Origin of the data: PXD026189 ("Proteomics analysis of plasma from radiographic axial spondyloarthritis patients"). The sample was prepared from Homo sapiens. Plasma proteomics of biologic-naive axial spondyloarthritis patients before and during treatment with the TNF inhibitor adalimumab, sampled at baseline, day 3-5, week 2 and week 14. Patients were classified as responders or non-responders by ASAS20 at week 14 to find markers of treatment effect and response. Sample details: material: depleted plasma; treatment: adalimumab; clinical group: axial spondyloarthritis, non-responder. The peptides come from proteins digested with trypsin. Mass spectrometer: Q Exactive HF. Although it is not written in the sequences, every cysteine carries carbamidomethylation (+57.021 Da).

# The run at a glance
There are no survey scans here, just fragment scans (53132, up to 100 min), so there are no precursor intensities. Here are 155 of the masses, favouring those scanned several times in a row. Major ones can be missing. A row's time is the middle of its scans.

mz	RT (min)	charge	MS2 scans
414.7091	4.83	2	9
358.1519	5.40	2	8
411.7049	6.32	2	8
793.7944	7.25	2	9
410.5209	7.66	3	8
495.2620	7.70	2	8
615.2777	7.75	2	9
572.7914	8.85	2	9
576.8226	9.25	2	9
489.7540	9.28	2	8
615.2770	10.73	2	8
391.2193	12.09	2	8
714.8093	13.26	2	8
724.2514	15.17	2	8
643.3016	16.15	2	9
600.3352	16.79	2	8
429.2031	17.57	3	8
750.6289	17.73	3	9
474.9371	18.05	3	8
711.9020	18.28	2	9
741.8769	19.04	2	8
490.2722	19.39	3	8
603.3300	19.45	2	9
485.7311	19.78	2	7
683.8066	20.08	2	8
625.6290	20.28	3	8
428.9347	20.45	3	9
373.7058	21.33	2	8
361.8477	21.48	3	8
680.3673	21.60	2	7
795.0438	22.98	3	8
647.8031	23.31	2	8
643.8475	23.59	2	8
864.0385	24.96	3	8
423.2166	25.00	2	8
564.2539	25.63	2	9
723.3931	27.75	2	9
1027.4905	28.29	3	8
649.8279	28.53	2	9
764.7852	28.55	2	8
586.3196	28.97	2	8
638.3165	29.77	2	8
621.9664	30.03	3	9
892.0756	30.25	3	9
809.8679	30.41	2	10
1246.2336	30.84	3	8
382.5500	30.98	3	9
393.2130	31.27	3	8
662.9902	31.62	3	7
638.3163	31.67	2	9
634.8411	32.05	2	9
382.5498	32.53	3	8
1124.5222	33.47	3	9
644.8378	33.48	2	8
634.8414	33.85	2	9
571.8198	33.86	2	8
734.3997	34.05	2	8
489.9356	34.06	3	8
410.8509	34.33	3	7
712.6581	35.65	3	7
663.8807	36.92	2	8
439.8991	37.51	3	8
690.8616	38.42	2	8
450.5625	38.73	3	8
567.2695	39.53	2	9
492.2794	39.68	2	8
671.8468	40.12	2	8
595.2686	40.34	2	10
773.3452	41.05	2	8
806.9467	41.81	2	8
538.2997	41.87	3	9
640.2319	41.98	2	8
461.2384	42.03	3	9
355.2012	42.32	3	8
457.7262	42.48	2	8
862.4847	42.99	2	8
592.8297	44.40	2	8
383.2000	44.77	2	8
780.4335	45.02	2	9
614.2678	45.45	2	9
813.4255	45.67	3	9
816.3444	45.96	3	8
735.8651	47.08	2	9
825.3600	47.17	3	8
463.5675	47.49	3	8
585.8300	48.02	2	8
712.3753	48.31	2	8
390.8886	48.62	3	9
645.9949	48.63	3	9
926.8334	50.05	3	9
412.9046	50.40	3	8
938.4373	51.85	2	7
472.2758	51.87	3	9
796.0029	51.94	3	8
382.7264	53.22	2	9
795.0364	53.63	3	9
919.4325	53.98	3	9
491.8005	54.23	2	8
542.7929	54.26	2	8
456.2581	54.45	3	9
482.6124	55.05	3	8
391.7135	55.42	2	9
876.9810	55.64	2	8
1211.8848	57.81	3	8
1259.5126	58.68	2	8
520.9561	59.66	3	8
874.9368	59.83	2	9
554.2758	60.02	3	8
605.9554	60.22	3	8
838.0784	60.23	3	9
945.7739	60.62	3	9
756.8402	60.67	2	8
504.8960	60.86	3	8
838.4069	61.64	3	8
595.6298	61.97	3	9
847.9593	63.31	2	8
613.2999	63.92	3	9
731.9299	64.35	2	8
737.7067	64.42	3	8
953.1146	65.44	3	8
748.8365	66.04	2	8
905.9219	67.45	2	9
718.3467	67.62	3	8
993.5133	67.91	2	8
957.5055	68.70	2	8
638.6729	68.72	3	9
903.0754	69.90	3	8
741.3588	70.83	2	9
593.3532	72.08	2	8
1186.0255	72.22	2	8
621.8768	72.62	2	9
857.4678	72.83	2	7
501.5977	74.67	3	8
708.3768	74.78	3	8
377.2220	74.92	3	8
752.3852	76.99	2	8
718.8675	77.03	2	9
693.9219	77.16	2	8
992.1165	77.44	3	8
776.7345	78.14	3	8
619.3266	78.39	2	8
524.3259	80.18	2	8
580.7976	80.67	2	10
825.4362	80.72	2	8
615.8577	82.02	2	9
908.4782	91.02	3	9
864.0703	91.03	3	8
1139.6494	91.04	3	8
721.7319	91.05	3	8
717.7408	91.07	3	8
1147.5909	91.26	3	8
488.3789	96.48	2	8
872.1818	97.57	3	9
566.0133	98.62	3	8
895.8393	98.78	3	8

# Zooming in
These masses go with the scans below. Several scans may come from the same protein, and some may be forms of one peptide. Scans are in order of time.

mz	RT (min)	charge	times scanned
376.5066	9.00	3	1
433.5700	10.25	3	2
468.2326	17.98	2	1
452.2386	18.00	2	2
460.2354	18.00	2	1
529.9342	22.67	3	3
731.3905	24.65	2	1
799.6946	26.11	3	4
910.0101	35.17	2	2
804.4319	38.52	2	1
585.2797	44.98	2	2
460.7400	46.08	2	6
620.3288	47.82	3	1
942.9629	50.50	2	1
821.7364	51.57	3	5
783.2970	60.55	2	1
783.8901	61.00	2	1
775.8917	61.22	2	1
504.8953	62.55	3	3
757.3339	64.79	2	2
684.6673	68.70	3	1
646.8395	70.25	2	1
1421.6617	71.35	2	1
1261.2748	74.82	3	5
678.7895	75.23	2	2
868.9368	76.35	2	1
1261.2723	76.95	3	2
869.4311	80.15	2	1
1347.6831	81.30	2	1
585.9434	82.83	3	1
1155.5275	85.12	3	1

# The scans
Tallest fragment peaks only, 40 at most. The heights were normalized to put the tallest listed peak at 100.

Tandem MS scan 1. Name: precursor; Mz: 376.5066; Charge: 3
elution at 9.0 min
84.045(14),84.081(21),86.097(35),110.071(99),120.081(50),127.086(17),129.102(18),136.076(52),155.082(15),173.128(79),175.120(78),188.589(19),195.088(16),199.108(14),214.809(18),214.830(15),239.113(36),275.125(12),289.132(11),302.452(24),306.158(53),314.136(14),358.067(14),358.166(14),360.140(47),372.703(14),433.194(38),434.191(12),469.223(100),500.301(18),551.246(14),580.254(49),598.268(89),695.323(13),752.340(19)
Fragment matches:
  175.12 y1+
  306.16 y2+
  469.22 y3+
  598.27 y4+
  695.32 y5+
  752.34 y6+
  239.11 b2+
  188.59 b3++
  433.19 b4+
  289.13 y2-NH3+
  580.25 y4-H2O+
  358.17 b3-H2O+
  127.09 int. GP-CO
  155.08 int. GP
  195.09 int. HG
  275.13 int. HH
  84.05 immonium E-H2O
  110.07 immonium H
  136.08 immonium Y
Peptide call: THHGPEYMR
Assignment confidence: 99%
Lower-ranked matches: none
From: Hemopexin (HPX, P02790)

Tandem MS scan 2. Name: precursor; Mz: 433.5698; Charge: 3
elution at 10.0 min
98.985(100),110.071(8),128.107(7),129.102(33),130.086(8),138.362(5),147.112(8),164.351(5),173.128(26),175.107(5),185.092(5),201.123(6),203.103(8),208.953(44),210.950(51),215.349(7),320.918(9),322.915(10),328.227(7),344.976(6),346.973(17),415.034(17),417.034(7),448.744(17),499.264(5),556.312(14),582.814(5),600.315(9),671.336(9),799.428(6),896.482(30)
Fragment matches:
  147.11 y1+
  556.31 y6+
  671.34 y7+
  799.43 y8+
  896.48 y9+
  448.74 y9++
  499.26 y10++
  600.32 y12++
  201.12 b2+
  129.10 y1-H2O+
  130.09 y1-NH3+
  173.13 a2+
Peptide call: VTTTPKN[+0.9840]GPGPTK
Assignment confidence: 98%
Lower-ranked matches: none
From: Fibronectin (FN1, P02751)

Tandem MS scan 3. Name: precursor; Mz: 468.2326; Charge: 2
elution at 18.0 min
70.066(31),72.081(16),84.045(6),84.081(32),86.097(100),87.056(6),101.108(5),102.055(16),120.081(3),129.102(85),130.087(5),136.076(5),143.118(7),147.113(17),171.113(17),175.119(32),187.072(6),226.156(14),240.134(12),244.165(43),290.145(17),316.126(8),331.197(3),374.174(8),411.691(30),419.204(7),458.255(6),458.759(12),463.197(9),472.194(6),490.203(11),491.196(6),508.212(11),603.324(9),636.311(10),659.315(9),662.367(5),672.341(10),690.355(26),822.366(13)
Fragment matches:
  175.12 y1+
  290.15 y2+
  508.21 y3+
  636.31 y4+
  822.37 y6+
  411.69 y6++
  171.11 b2+
  490.20 y3-H2O+
  374.17 y5-H2O++
  143.12 a2+
  84.05 immonium E-H2O
  84.08 immonium K-NH3
  86.10 immonium L/I
  101.11 immonium K
  102.06 immonium E
Peptide call: IGEKW[+31.9898]DR
Assignment confidence: 90%
Lower-ranked matches: none
From: Fibronectin (FN1, P02751)

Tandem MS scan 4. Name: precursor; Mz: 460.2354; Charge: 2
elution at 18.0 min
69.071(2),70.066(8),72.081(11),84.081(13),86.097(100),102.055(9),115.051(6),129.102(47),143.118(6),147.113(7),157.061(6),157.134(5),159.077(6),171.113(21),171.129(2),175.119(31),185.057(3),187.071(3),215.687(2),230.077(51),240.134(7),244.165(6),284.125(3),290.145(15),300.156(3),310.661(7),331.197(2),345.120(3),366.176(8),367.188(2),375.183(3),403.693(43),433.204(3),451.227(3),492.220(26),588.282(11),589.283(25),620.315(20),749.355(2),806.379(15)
Relative to scan 3, the neutral mass is about 15.99 Da lighter. Shared peaks include that scan's b2+, y1+ and y2+. Shifted by that mass, divided by the ion's charge: scan 3's y3+ to 492.22, y4+ to 620.32, y6+ to 806.38, y6++ to 403.69.
Fragment matches:
  175.12 y1+
  290.15 y2+
  492.22 y3+
  620.32 y4+
  310.66 y4++
  749.36 y5+
  375.18 y5++
  806.38 y6+
  403.69 y6++
  171.11 b2+
  300.16 b3+
  366.18 y5-H2O++
  143.12 a2+
  451.23 parent-H2O++
  159.08 int. GE-CO
  187.07 int. GE
  84.08 immonium K-NH3
  86.10 immonium L/I
  102.06 immonium E
Peptide call: IGEKW[+15.9949]DR
Assignment confidence: 90%
Lower-ranked matches: none
From: Fibronectin (FN1, P02751)

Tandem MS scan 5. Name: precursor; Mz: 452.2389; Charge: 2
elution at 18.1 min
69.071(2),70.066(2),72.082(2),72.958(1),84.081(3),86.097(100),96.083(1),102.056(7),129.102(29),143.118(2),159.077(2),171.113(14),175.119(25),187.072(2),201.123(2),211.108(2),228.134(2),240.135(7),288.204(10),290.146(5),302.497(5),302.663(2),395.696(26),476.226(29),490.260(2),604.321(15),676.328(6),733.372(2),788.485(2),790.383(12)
Compared with scan 4, the neutral mass is about 15.99 Da lighter. The peaks in common include scan 4's b2+, y1+ and y2+. Shifted by that mass, divided by the ion's charge: scan 4's y3+ to 476.23, y4+ to 604.32, y4++ to 302.66, y6+ to 790.38, y6++ to 395.70.
Fragment matches:
  175.12 y1+
  290.15 y2+
  476.23 y3+
  604.32 y4+
  302.66 y4++
  790.38 y6+
  395.70 y6++
  171.11 b2+
  143.12 a2+
  159.08 int. GE-CO
  187.07 int. GE
  84.08 immonium K-NH3
  86.10 immonium L/I
  102.06 immonium E
Peptide call: IGEKWDR
Assignment confidence: 99%
Lower-ranked matches: none
From: Fibronectin (FN1, P02751)

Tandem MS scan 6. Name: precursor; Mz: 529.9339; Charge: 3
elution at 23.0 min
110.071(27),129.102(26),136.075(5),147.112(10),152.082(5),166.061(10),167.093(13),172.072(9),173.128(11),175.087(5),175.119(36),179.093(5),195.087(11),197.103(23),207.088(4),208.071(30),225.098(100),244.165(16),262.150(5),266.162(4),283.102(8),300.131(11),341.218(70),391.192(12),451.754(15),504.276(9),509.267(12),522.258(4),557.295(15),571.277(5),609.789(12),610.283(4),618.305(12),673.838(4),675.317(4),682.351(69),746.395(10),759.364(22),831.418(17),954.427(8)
Fragment matches:
  175.12 y1+
  391.19 y3+
  504.28 y4+
  746.40 y6+
  451.75 y7++
  509.27 y8++
  618.31 y9++
  682.35 y10++
  225.10 b2+
  609.79 y9-NH3++
  673.84 y10-NH3++
  207.09 b2-H2O+
  197.10 a2+
  266.16 int. HK
  110.07 immonium H
Peptide call: SHKW[+31.9898]DRELISER
Assignment confidence: 90%
Lower-ranked matches: none
From: Hemopexin (HPX, P02790)

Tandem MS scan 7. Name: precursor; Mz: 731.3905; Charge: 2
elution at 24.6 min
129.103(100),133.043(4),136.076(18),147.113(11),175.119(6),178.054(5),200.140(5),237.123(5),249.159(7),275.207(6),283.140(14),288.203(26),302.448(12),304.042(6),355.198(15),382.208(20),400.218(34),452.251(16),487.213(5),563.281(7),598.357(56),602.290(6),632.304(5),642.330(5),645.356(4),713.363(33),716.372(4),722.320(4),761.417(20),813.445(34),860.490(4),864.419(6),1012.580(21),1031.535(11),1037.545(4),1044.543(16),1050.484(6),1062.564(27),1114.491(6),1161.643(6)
Fragment matches:
  147.11 y1+
  275.21 y2+
  598.36 y5+
  761.42 y6+
  860.49 y7+
  1062.56 y8+
  1161.64 y9+
  645.36 y10++
  400.22 b4+
  602.29 b5+
  864.42 b7+
  129.10 y1-H2O+
  1044.54 y8-H2O+
  283.14 b3-H2O+
  382.21 b4-H2O+
  355.20 int. PEK
  452.25 int. PPEK
  136.08 immonium Y
Peptide call: GDKVW[+15.9949]VYPPEKK
Assignment confidence: 90%
Lower-ranked matches: none
From: Hemopexin (HPX, P02790)

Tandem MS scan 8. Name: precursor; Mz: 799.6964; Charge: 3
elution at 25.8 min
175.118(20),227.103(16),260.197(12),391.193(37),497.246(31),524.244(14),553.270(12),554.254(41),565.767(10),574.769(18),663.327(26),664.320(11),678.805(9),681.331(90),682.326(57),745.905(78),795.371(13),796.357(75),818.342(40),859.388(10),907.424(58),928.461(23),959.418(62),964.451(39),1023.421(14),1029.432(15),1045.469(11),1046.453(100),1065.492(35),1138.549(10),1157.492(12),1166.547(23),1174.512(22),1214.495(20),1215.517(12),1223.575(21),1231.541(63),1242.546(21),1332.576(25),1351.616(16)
Fragment matches:
  175.12 y1+
  391.19 y3+
  554.25 y4+
  682.33 y5+
  796.36 y6+
  959.42 y7+
  1046.45 y8+
  1174.51 y9+
  1231.54 y10+
  1332.58 y11+
  497.25 b5+
  681.33 b7+
  907.42 b9+
  964.45 b10+
  1065.49 b11+
  1166.55 b12+
  1223.58 b13+
  1351.62 b14+
  1029.43 y8-NH3+
  1157.49 y9-NH3+
  1214.50 y10-NH3+
  663.33 b7-H2O+
  524.24 b11-H2O++
  574.77 b12-H2O++
  1138.55 a12+
  227.10 int. EP
Peptide call: RPGGEPSPEGTTGQSYNQYSQ[+0.9840]R
Assignment confidence: 95%
Lower-ranked matches: none
From: Fibronectin (FN1, P02751)

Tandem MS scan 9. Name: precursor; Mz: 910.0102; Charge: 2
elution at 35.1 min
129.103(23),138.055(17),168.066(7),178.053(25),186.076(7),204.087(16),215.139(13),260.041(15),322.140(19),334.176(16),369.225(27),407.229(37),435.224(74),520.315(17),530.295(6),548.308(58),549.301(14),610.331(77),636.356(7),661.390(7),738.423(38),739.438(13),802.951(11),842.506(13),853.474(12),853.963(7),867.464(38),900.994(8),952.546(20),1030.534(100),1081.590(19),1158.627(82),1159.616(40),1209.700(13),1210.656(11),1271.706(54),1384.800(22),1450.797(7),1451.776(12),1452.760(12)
Fragment matches:
  369.23 y3+
  610.33 y6+
  738.42 y7+
  867.46 y8+
  1030.53 y9+
  1158.63 y10+
  1271.71 y11+
  636.36 y11++
  1384.80 y12+
  802.95 y14++
  853.47 y15++
  215.14 b2+
  435.22 b4+
  548.31 b5+
  661.39 b6+
  952.55 b8+
  1081.59 b9+
  1209.70 b10+
  1450.80 b13+
  530.30 b5-H2O+
  407.23 a4+
  520.32 a5+
  900.99 parent-H2O++
  322.14 int. TGY
  334.18 int. GYI
  549.30 int. KYEK
Peptide call: ITGYIIKYEKPGSPPR
Assignment confidence: 99%
Lower-ranked matches: none
From: Fibronectin (FN1, P02751)

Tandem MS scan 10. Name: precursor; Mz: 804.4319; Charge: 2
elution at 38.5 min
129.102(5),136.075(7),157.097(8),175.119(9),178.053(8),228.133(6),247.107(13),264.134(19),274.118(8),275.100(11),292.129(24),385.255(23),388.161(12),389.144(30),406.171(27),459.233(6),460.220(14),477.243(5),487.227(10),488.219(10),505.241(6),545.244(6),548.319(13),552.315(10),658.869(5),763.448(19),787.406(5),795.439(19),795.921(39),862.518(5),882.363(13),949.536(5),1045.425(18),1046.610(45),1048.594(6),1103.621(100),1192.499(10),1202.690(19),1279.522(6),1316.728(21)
Fragment matches:
  175.12 y1+
  385.26 y3+
  548.32 y4+
  763.45 y6+
  862.52 y7+
  1103.62 y10+
  552.32 y10++
  1202.69 y11+
  1316.73 y12+
  658.87 y12++
  292.13 b2+
  406.17 b3+
  505.24 b4+
  274.12 b2-H2O+
  275.10 b2-NH3+
  388.16 b3-H2O+
  389.14 b3-NH3+
  487.23 b4-H2O+
  488.22 b4-NH3+
  264.13 a2+
  477.24 a4+
  795.92 parent-NH3++
  129.10 int. VG-CO
  157.10 int. VG
  136.08 immonium Y
Peptide call: QYNVGPSVSKYPLR
Assignment confidence: 99%
Lower-ranked matches: none
From: Fibronectin (FN1, P02751)

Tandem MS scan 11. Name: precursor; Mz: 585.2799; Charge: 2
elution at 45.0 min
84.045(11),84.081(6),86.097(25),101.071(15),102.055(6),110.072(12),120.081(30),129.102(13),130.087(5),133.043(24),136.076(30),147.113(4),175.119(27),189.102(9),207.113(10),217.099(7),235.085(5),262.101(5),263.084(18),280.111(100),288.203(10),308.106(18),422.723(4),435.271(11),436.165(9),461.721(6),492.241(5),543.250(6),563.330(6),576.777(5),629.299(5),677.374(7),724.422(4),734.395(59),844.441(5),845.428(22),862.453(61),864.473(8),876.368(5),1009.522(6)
Fragment matches:
  175.12 y1+
  288.20 y2+
  435.27 y3+
  563.33 y4+
  677.37 y5+
  734.40 y6+
  862.45 y7+
  1009.52 y8+
  308.11 b2+
  436.17 b3+
  845.43 y7-NH3+
  133.04 a1+
  280.11 a2+
  84.05 immonium Q-NH3
  86.10 immonium L/I
  101.07 immonium Q
  120.08 immonium F
Peptide call: CFQGNQFLR
Assignment confidence: 99%
Lower-ranked matches: none
From: Hemopexin (HPX, P02790)

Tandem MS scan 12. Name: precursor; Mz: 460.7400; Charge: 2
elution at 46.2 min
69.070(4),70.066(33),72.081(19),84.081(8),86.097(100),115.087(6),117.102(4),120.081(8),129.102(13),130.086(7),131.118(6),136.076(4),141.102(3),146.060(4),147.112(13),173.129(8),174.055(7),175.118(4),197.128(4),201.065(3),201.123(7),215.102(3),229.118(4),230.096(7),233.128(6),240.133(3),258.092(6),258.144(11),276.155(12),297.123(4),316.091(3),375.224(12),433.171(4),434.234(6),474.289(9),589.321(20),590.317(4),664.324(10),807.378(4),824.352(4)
Fragment matches:
  175.12 y1+
  474.29 y3+
  589.32 y4+
  201.12 b2+
  173.13 a2+
  86.10 immonium L/I
Peptide call: SLMDWIR
Assignment confidence: 50%
Lower-ranked matches: ALM[+15.9949]DEVVK (10%)
More than one sequence is compatible with the scan.
From: Cytochrome b5 reductase 4 (CYB5R4, Q7L1T6), if the peptide is right

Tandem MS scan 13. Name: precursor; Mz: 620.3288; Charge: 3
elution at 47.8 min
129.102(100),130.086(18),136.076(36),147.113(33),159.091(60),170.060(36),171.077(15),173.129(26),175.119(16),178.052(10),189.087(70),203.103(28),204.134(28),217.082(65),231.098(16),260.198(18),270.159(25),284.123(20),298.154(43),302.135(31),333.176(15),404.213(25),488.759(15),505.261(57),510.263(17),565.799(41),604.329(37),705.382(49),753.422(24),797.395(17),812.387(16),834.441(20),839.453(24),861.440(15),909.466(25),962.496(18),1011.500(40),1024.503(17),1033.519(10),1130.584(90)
Fragment matches:
  147.11 y1+
  260.20 y2+
  839.45 y7+
  488.76 y8++
  1130.58 y10+
  565.80 y10++
  129.10 y1-H2O+
  130.09 y1-NH3+
  298.15 b2-NH3+
  284.12 int. EAT-H2O
  302.14 int. EAT
  136.08 immonium Y
  159.09 immonium W
Peptide call: WKEATIPGHLN[+0.9840]SYTIK
Assignment confidence: 80%
Lower-ranked matches: none
From: Fibronectin (FN1, P02751), if the peptide is right

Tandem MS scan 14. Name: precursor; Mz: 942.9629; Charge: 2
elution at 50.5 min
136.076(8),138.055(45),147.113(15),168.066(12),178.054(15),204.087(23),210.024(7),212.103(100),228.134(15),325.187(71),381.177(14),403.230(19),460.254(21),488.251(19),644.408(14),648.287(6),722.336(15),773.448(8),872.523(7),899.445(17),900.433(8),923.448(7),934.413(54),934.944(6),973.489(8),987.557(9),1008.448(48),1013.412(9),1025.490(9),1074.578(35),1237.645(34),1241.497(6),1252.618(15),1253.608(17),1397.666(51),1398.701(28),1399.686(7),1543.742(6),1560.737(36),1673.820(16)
Fragment matches:
  147.11 y1+
  403.23 y4+
  644.41 y6+
  773.45 y7+
  872.52 y8+
  987.56 y9+
  1074.58 y10+
  1237.65 y11+
  1397.67 y12+
  1560.74 y13+
  1673.82 y14+
  212.10 b2+
  325.19 b3+
  488.25 b4+
  648.29 b5+
  1013.41 b8+
  460.25 a4+
  228.13 int. NL
  136.08 immonium Y
Peptide call: PNLYCYSDVEKLNAAK
Assignment confidence: 99%
Lower-ranked matches: none
From: Hemopexin (HPX, P02790)

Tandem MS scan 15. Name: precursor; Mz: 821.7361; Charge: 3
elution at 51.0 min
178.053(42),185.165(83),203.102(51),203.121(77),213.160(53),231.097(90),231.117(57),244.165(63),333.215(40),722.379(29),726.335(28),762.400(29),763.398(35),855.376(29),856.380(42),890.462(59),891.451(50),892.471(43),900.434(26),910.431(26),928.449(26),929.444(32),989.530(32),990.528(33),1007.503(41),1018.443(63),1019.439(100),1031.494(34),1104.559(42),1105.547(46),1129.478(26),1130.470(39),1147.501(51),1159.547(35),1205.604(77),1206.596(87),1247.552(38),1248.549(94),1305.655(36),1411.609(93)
Fragment matches:
  333.22 y3+
  762.40 y7+
  890.46 y8+
  989.53 y9+
  1104.56 y10+
  1205.60 y11+
  231.10 b2+
  900.43 b8+
  203.10 a2+
  990.53 y9+ isotope
  1206.60 y11+ isotope
Peptide call: TEIDKPSQ[+0.9840]MQVTDVQDNSISVK
Assignment confidence: 80%
Lower-ranked matches: none
From: Fibronectin (FN1, P02751), if the peptide is right

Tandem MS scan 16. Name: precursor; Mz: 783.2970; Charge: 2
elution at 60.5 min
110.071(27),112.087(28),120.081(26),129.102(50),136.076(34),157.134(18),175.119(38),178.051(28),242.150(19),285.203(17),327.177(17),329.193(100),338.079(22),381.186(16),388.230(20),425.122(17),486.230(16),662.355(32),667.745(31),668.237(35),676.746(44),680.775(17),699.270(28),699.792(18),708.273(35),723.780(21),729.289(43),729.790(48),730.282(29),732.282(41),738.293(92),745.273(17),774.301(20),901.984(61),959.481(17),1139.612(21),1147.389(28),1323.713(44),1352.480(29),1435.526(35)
Fragment matches: -
Peptide call: none found

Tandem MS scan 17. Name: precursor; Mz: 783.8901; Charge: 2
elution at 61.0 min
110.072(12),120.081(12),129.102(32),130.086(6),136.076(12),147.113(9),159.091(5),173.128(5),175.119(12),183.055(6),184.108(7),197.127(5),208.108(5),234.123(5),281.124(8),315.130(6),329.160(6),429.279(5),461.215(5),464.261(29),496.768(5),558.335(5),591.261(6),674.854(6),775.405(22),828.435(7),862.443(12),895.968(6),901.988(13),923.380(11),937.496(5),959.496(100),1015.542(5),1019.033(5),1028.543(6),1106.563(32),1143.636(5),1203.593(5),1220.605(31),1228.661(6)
Fragment matches:
  175.12 y1+
  464.26 y4+
  775.41 y7+
  862.44 y8+
  959.50 y9+
  1106.56 y10+
  1220.61 y11+
  674.85 y12++
  461.22 b3+
  329.16 b2-H2O+
  591.26 b4-NH3+
  197.13 int. PV
  120.08 immonium F
  159.09 immonium W
Peptide call: W[+31.9898]KNFPSPVDAAFR
Assignment confidence: 90%
Lower-ranked matches: none
From: Hemopexin (HPX, P02790)

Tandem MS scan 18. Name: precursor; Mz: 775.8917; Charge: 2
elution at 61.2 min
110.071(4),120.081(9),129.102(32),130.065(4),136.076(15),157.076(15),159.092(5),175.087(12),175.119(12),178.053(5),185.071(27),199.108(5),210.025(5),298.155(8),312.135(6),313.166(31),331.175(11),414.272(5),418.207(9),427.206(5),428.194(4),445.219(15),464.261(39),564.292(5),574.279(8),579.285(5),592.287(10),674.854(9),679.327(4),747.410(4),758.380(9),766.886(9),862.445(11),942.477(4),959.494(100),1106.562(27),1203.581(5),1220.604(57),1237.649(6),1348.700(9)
Compared with scan 17, the neutral mass is about 16.00 Da lighter. Shared peaks include scan 17's y1+, y4+, y8+, y9+, y10+, y11+ and y12++. Shifted by that mass: that scan's b3+ to 445.22.
Fragment matches:
  175.12 y1+
  464.26 y4+
  579.29 y5+
  862.45 y8+
  959.49 y9+
  1106.56 y10+
  1220.60 y11+
  1348.70 y12+
  674.85 y12++
  331.18 b2+
  445.22 b3+
  592.29 b4+
  758.38 y7-NH3+
  1203.58 y11-NH3+
  313.17 b2-H2O+
  427.21 b3-H2O+
  428.19 b3-NH3+
  574.28 b4-H2O+
  175.09 a1+
  564.29 a4+
  766.89 parent-H2O++
  120.08 immonium F
  159.09 immonium W
Peptide call: W[+15.9949]KNFPSPVDAAFR
Assignment confidence: 90%
Lower-ranked matches: none
From: Hemopexin (HPX, P02790)

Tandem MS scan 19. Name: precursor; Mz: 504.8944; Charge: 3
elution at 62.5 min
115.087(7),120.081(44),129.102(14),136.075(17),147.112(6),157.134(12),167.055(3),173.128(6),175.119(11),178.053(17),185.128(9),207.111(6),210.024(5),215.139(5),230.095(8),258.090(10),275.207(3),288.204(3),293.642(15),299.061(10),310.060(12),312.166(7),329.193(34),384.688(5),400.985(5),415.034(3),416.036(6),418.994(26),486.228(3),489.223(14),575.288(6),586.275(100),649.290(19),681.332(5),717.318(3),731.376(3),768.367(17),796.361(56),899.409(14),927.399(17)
Fragment matches:
  175.12 y1+
  329.19 y3+
  489.22 y4+
  586.28 y5+
  293.64 y5++
  717.32 y6+
  486.23 b4+
  649.29 b5+
  796.36 b6+
  927.40 b7+
  312.17 y3-NH3+
  768.37 a6+
  899.41 a7+
  230.10 int. PC-CO
  258.09 int. PC
  120.08 immonium F
  136.08 immonium Y
Peptide call: DVRDYFMPCPGR
Assignment confidence: 99%
Lower-ranked matches: none
From: Hemopexin (HPX, P02790)

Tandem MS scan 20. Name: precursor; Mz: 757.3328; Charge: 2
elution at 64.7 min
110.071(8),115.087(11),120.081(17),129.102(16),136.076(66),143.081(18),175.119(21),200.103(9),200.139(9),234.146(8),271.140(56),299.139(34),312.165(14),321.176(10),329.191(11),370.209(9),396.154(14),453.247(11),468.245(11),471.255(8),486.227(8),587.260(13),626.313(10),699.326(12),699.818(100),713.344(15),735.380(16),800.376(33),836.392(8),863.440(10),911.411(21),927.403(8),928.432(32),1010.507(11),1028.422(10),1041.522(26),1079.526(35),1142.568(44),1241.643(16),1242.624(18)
Fragment matches: -
Peptide call: no reliable match

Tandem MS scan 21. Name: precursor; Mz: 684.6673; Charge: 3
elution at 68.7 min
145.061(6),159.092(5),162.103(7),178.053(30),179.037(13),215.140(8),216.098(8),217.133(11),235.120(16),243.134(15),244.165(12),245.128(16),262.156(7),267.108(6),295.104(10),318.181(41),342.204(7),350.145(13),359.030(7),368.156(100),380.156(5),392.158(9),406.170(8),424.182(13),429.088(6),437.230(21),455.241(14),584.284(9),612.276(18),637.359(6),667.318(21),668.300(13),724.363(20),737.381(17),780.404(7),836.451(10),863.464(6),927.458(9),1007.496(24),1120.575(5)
Fragment matches:
  724.36 y6+
  1007.50 y8+
  1120.58 y9+
  145.06 b2+
  216.10 b3+
  667.32 y11-NH3++
  159.09 immonium W
Peptide call: SGAQATWTELPWPHEKVD
Assignment confidence: 90%
Lower-ranked matches: none
From: Hemopexin (HPX, P02790)

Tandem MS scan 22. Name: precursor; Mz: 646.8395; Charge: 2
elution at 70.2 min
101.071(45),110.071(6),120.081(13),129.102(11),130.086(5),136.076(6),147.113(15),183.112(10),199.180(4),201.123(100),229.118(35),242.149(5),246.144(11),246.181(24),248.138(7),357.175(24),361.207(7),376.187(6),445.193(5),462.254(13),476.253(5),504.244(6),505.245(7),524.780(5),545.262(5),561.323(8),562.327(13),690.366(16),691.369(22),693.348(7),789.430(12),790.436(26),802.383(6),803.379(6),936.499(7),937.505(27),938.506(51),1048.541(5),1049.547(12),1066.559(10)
Fragment matches:
  147.11 y1+
  246.18 y2+
  361.21 y3+
  462.25 y4+
  561.32 y5+
  690.37 y6+
  789.43 y7+
  936.50 y8+
  229.12 b2+
  357.18 b3+
  504.24 b4+
  129.10 y1-H2O+
  130.09 y1-NH3+
  201.12 a2+
  476.25 a4+
  242.15 int. LQ
  376.19 int. FVE
  445.19 int. EVTD
  101.07 immonium Q
  120.08 immonium F
Peptide call: DLQFVEVTDVK
Assignment confidence: 99%
Lower-ranked matches: none
From: Fibronectin (FN1, P02751)

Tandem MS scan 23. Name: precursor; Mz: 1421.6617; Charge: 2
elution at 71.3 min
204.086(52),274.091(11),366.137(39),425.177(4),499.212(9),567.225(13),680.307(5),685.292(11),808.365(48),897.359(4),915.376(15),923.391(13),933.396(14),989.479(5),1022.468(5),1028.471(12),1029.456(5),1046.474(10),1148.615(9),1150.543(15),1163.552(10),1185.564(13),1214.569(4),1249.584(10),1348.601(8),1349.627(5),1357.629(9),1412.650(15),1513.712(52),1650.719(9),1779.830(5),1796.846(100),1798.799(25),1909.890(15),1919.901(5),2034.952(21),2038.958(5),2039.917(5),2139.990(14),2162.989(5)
Fragment matches:
  567.23 y4+
  680.31 y5+
  808.37 y7+
  923.39 y8+
  1022.47 y9+
  1150.54 y10+
  1513.71 y13+
  1796.85 y15+
  1909.89 y16+
  2038.96 y17+
  2139.99 y18+
  1163.55 y19++
  1249.58 y21++
  1349.63 y23++
  933.40 b9+
  1046.47 b10+
  1919.90 b17+
  2034.95 b18+
  2162.99 b20+
  1348.60 b24++
  1779.83 y15-NH3+
  499.21 b6-H2O+
  685.29 b7-H2O+
  915.38 b9-H2O+
  1028.47 b10-H2O+
  1029.46 b10-NH3+
  1412.65 parent-H2O++
Peptide call: SGAQ[+0.9840]ATWTELPWPHEKVDGALCMEK
Assignment confidence: 95%
Lower-ranked matches: none
From: Hemopexin (HPX, P02790)

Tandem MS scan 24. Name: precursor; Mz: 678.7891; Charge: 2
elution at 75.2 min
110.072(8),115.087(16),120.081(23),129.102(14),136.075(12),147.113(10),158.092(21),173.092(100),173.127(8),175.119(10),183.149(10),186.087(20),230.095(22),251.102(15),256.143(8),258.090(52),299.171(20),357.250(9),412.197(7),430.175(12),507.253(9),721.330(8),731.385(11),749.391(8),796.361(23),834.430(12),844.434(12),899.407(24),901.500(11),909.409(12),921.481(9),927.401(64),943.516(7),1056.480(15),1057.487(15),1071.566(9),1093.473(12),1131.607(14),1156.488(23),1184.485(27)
Against scan 19, this peptide measures about 156.10 Da lighter. The peaks in common include scan 19's b6+ and b7+. Shifted by that mass: that scan's y3+ to 173.09 (y2+ here), y5+ to 430.18 (y4+ here).
Fragment matches:
  173.09 y2+
  430.18 y4+
  796.36 b6+
  927.40 b7+
  1184.49 b9+
  899.41 a7+
  1156.49 a9+
  120.08 immonium F
  136.08 immonium Y
Peptide call: DVRDYFMPCPG
Assignment confidence: 60%
Lower-ranked matches: none
From: Hemopexin (HPX, P02790), if the peptide is right

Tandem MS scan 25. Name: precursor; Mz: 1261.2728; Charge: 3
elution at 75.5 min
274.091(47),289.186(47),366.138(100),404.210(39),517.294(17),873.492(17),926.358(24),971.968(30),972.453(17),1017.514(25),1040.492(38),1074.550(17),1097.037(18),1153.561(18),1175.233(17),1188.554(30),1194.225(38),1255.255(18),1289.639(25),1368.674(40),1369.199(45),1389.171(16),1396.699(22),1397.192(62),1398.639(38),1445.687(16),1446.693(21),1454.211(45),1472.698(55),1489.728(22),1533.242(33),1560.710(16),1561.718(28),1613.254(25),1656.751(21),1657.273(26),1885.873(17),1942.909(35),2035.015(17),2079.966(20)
Fragment matches:
  289.19 y3+
  404.21 y4+
  517.29 y5+
  873.49 y8+
  1398.64 y12+
  1561.72 y13+
  1885.87 y16+
  1942.91 y17+
  971.97 y17++
  2079.97 y18+
  1040.49 y18++
  1097.04 y19++
  1153.56 y20++
  1368.67 y24++
  1397.19 y25++
  1454.21 y26++
  1489.73 y27++
  1533.24 y28++
  1613.25 y29++
  1656.75 y30++
  1194.23 y33+++
  1445.69 y26-NH3++
  1255.26 parent-NH3+++
Peptide call: SLGPNSCSANGPGLYLIHGPNLYCYSDVEKLN[+0.9840]AAK picked at isotope +1
Assignment confidence: 85%
Lower-ranked matches: none
From: Hemopexin (HPX, P02790)

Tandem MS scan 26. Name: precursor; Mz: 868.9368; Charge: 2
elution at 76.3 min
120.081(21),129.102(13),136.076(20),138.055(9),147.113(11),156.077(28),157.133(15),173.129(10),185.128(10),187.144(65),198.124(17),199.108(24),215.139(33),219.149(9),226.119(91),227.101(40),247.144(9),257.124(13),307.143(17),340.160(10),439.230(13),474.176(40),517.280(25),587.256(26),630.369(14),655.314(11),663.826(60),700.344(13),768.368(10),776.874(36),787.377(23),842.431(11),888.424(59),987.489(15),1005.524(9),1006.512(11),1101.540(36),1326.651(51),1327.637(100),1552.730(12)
Fragment matches:
  156.08 y1+
  257.12 y2+
  474.18 y4+
  587.26 y5+
  700.34 y6+
  787.38 y7+
  888.42 y8+
  987.49 y9+
  1101.54 y10+
  1326.65 y12+
  663.83 y12++
  1552.73 y14+
  776.87 y14++
  185.13 b2+
  655.31 y12-NH3++
  768.37 y14-NH3++
  157.13 a2+
  198.12 int. PQ-CO
  199.11 int. PQ[+0.9840]-CO
  226.12 int. PQ
  227.10 int. PQ[+0.9840]
  340.16 int. PQN
  439.23 int. PQNV
Peptide call: ALPQ[+0.9840]PQNVTSLLGCTH
Assignment confidence: 95%
Lower-ranked matches: none
From: Hemopexin (HPX, P02790)

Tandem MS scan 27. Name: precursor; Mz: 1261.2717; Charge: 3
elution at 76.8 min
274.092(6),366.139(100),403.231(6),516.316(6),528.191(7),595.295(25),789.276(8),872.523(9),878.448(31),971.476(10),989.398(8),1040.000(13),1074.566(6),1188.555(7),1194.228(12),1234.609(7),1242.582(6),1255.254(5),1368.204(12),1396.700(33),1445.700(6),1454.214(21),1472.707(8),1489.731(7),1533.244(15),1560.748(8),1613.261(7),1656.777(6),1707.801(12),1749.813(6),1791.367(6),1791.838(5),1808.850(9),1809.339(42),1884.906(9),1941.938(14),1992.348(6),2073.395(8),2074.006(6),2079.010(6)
Fragment matches:
  403.23 y4+
  516.32 y5+
  872.52 y8+
  1074.57 y10+
  1560.75 y13+
  1884.91 y16+
  1941.94 y17+
  971.48 y17++
  2079.01 y18+
  1040.00 y18++
  1234.61 y21++
  1368.20 y24++
  1396.70 y25++
  1454.21 y26++
  1489.73 y27++
  1533.24 y28++
  1613.26 y29++
  1656.78 y30++
  1194.23 y33+++
  989.40 b10+
  1445.70 y26-NH3++
  1808.85 b34-H2O++
  1809.34 b34-NH3++
  1255.25 parent-NH3+++
Peptide call: SLGPNSCSAN[+0.9840]GPGLYLIHGPNLYCYSDVEKLNAAK picked at isotope +1
Assignment confidence: 90%
Lower-ranked matches: none
From: Hemopexin (HPX, P02790)

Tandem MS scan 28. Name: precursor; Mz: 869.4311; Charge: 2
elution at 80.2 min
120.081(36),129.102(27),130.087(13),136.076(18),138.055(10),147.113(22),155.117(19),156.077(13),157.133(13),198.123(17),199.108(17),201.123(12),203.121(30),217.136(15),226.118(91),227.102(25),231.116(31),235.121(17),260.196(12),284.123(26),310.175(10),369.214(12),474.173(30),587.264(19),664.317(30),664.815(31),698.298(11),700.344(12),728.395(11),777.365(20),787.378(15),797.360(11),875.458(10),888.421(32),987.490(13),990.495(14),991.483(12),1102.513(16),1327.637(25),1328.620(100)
Relative to scan 26, the neutral mass is about 0.99 Da heavier. Recurring here: that scan's y1+, y4+, y5+, y6+, y7+, y8+ and y9+. Shifted by that mass, divided by the ion's charge: scan 26's y10+ to 1102.51, y14++ to 777.37.
Fragment matches:
  156.08 y1+
  474.17 y4+
  587.26 y5+
  700.34 y6+
  787.38 y7+
  888.42 y8+
  987.49 y9+
  1102.51 y10+
  1328.62 y12+
  664.82 y12++
  777.37 y14++
  157.13 a2+
Peptide call: ALPQPQ[+0.9840]N[+0.9840]VTSLLGCTH
Assignment confidence: 75%
Lower-ranked matches: ALPQ[+0.9840]PQN[+0.9840]VTSLLGCTH (20%)
Too few site-determining ions to place the modification firmly.
From: Hemopexin (HPX, P02790)

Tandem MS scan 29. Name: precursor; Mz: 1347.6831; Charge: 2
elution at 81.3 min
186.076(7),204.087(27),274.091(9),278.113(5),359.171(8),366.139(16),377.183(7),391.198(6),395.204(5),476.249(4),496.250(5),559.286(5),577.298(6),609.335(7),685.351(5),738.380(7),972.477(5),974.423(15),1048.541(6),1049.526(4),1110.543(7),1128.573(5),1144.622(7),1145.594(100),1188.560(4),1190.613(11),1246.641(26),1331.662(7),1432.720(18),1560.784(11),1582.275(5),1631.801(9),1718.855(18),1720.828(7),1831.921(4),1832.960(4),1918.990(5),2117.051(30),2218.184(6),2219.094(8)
Fragment matches:
  395.20 y3+
  496.25 y4+
  609.34 y5+
  738.38 y6+
  1048.54 y9+
  1145.59 y10+
  1246.64 y11+
  1432.72 y12+
  1560.78 y13+
  1631.80 y14+
  1718.86 y15+
  1831.92 y16+
  1918.99 y17+
  2117.05 y19+
  377.18 b3+
  476.25 b4+
  577.30 b5+
  1128.57 y10-NH3+
  359.17 b3-H2O+
  559.29 b5-H2O+
Peptide call: FTQVTPTSLSAQWTPPNVQ[+0.9840]LTGYR picked at isotope +1
Assignment confidence: 90%
Lower-ranked matches: none
From: Fibronectin (FN1, P02751)

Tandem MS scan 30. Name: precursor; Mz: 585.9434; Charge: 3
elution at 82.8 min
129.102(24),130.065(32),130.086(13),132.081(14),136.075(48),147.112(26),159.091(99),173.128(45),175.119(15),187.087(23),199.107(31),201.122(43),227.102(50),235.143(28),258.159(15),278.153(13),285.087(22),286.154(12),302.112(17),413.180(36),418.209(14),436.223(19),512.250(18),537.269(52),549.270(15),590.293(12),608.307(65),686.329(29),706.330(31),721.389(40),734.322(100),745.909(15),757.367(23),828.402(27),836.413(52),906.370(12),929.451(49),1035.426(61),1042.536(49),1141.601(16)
Fragment matches:
  147.11 y1+
  278.15 y2+
  436.22 y4+
  537.27 y5+
  608.31 y6+
  721.39 y7+
  836.41 y8+
  734.32 b5+
  1035.43 b7+
  129.10 y1-H2O+
  130.09 y1-NH3+
  418.21 y4-H2O+
  590.29 y6-H2O+
  706.33 a5+
  302.11 int. WD
  159.09 immonium W
Peptide call: DREWFWDLATGTMK
Assignment confidence: 99%
Lower-ranked matches: none
From: Hemopexin (HPX, P02790)

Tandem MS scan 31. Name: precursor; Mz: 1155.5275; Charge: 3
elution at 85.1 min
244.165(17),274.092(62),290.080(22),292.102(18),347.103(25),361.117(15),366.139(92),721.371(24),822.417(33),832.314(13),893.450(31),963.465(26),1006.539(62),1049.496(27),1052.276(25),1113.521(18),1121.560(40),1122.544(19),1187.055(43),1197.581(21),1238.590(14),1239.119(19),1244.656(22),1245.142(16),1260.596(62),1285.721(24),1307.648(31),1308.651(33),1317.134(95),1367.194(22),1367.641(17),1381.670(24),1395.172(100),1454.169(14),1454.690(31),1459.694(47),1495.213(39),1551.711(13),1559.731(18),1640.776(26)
Fragment matches:
  721.37 y6+
  822.42 y7+
  893.45 y8+
  1006.54 y9+
  1121.56 y10+
  1307.65 y11+
  1454.69 y12+
  1640.78 y13+
  963.47 y15++
  1049.50 y17++
  1113.52 y18++
  1187.06 y19++
  1260.60 y20++
  1317.13 y21++
  1395.17 y23++
  1459.69 y24++
  1495.21 y25++
  1559.73 y26++
  347.10 b3+
  832.31 b8+
  290.08 int. EC
  361.12 int. CQ[+0.9840]A
  1308.65 y11+ isotope
Peptide call: GECQ[+0.9840]AEGVLFFQGDREWFWDLATGTMKER
Assignment confidence: 95%
Lower-ranked matches: none
From: Hemopexin (HPX, P02790)

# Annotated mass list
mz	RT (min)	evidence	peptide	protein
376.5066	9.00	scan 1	THHGPEYMR	HPX
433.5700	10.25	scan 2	VTTTPKN[+0.9840]GPGPTK	FN1
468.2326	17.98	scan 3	IGEKW[+31.9898]DR	FN1
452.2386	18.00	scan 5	IGEKWDR	FN1
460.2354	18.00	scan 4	IGEKW[+15.9949]DR	FN1
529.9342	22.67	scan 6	SHKW[+31.9898]DRELISER	HPX
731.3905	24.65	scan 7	GDKVW[+15.9949]VYPPEKK	HPX
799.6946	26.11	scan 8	RPGGEPSPEGTTGQSYNQYSQ[+0.9840]R	FN1
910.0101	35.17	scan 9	ITGYIIKYEKPGSPPR	FN1
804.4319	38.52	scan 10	QYNVGPSVSKYPLR	FN1
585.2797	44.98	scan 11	CFQGNQFLR	HPX
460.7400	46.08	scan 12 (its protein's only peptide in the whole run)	SLMDWIR (only a guess)	CYB5R4, if the peptide is right (rests on one peptide)
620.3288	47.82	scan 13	WKEATIPGHLN[+0.9840]SYTIK (uncertain)	FN1, if the peptide is right
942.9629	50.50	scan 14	PNLYCYSDVEKLNAAK	HPX
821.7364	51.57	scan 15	TEIDKPSQ[+0.9840]MQVTDVQDNSISVK (uncertain)	FN1, if the peptide is right
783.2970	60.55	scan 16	not assigned	-
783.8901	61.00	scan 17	W[+31.9898]KNFPSPVDAAFR	HPX
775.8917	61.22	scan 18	W[+15.9949]KNFPSPVDAAFR	HPX
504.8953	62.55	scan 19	DVRDYFMPCPGR	HPX
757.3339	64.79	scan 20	not assigned	-
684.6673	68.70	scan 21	SGAQATWTELPWPHEKVD	HPX
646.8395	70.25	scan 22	DLQFVEVTDVK	FN1
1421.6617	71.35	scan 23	SGAQ[+0.9840]ATWTELPWPHEKVDGALCMEK	HPX
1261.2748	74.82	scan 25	SLGPNSCSANGPGLYLIHGPNLYCYSDVEKLN[+0.9840]AAK picked at isotope +1	HPX
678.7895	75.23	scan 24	DVRDYFMPCPG (uncertain)	HPX, if the peptide is right
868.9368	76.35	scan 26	ALPQ[+0.9840]PQNVTSLLGCTH	HPX
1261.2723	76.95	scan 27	SLGPNSCSAN[+0.9840]GPGLYLIHGPNLYCYSDVEKLNAAK picked at isotope +1	HPX
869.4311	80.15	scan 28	ALPQPQ[+0.9840]N[+0.9840]VTSLLGCTH (site uncertain)	HPX
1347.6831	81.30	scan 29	FTQVTPTSLSAQWTPPNVQ[+0.9840]LTGYR picked at isotope +1	FN1
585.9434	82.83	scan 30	DREWFWDLATGTMK	HPX
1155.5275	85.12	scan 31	GECQ[+0.9840]AEGVLFFQGDREWFWDLATGTMKER	HPX

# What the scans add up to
- Scans 1, 6, 7, 11, 14, 17, 18, 19, 21, 23, 25, 26, 27, 28, 30 and 31: 13 peptides of Hemopexin (HPX, P02790). These scans cover residues 78-102, 113-124, 152-180, 200-208, 223-234, 248-256 and 387-462 of its 462 residues. Scan 24 may belong here too.
- Scans 2, 3, 4, 5, 8, 9, 10, 22 and 29: 7 peptides of Fibronectin (FN1, P02751). These scans cover residues 912-922, 1041-1054, 1665-1677, 1821-1844, 2021-2036, 2351-2357 and 2426-2447 of its 2477 residues. Scans 13 and 15 may belong here too.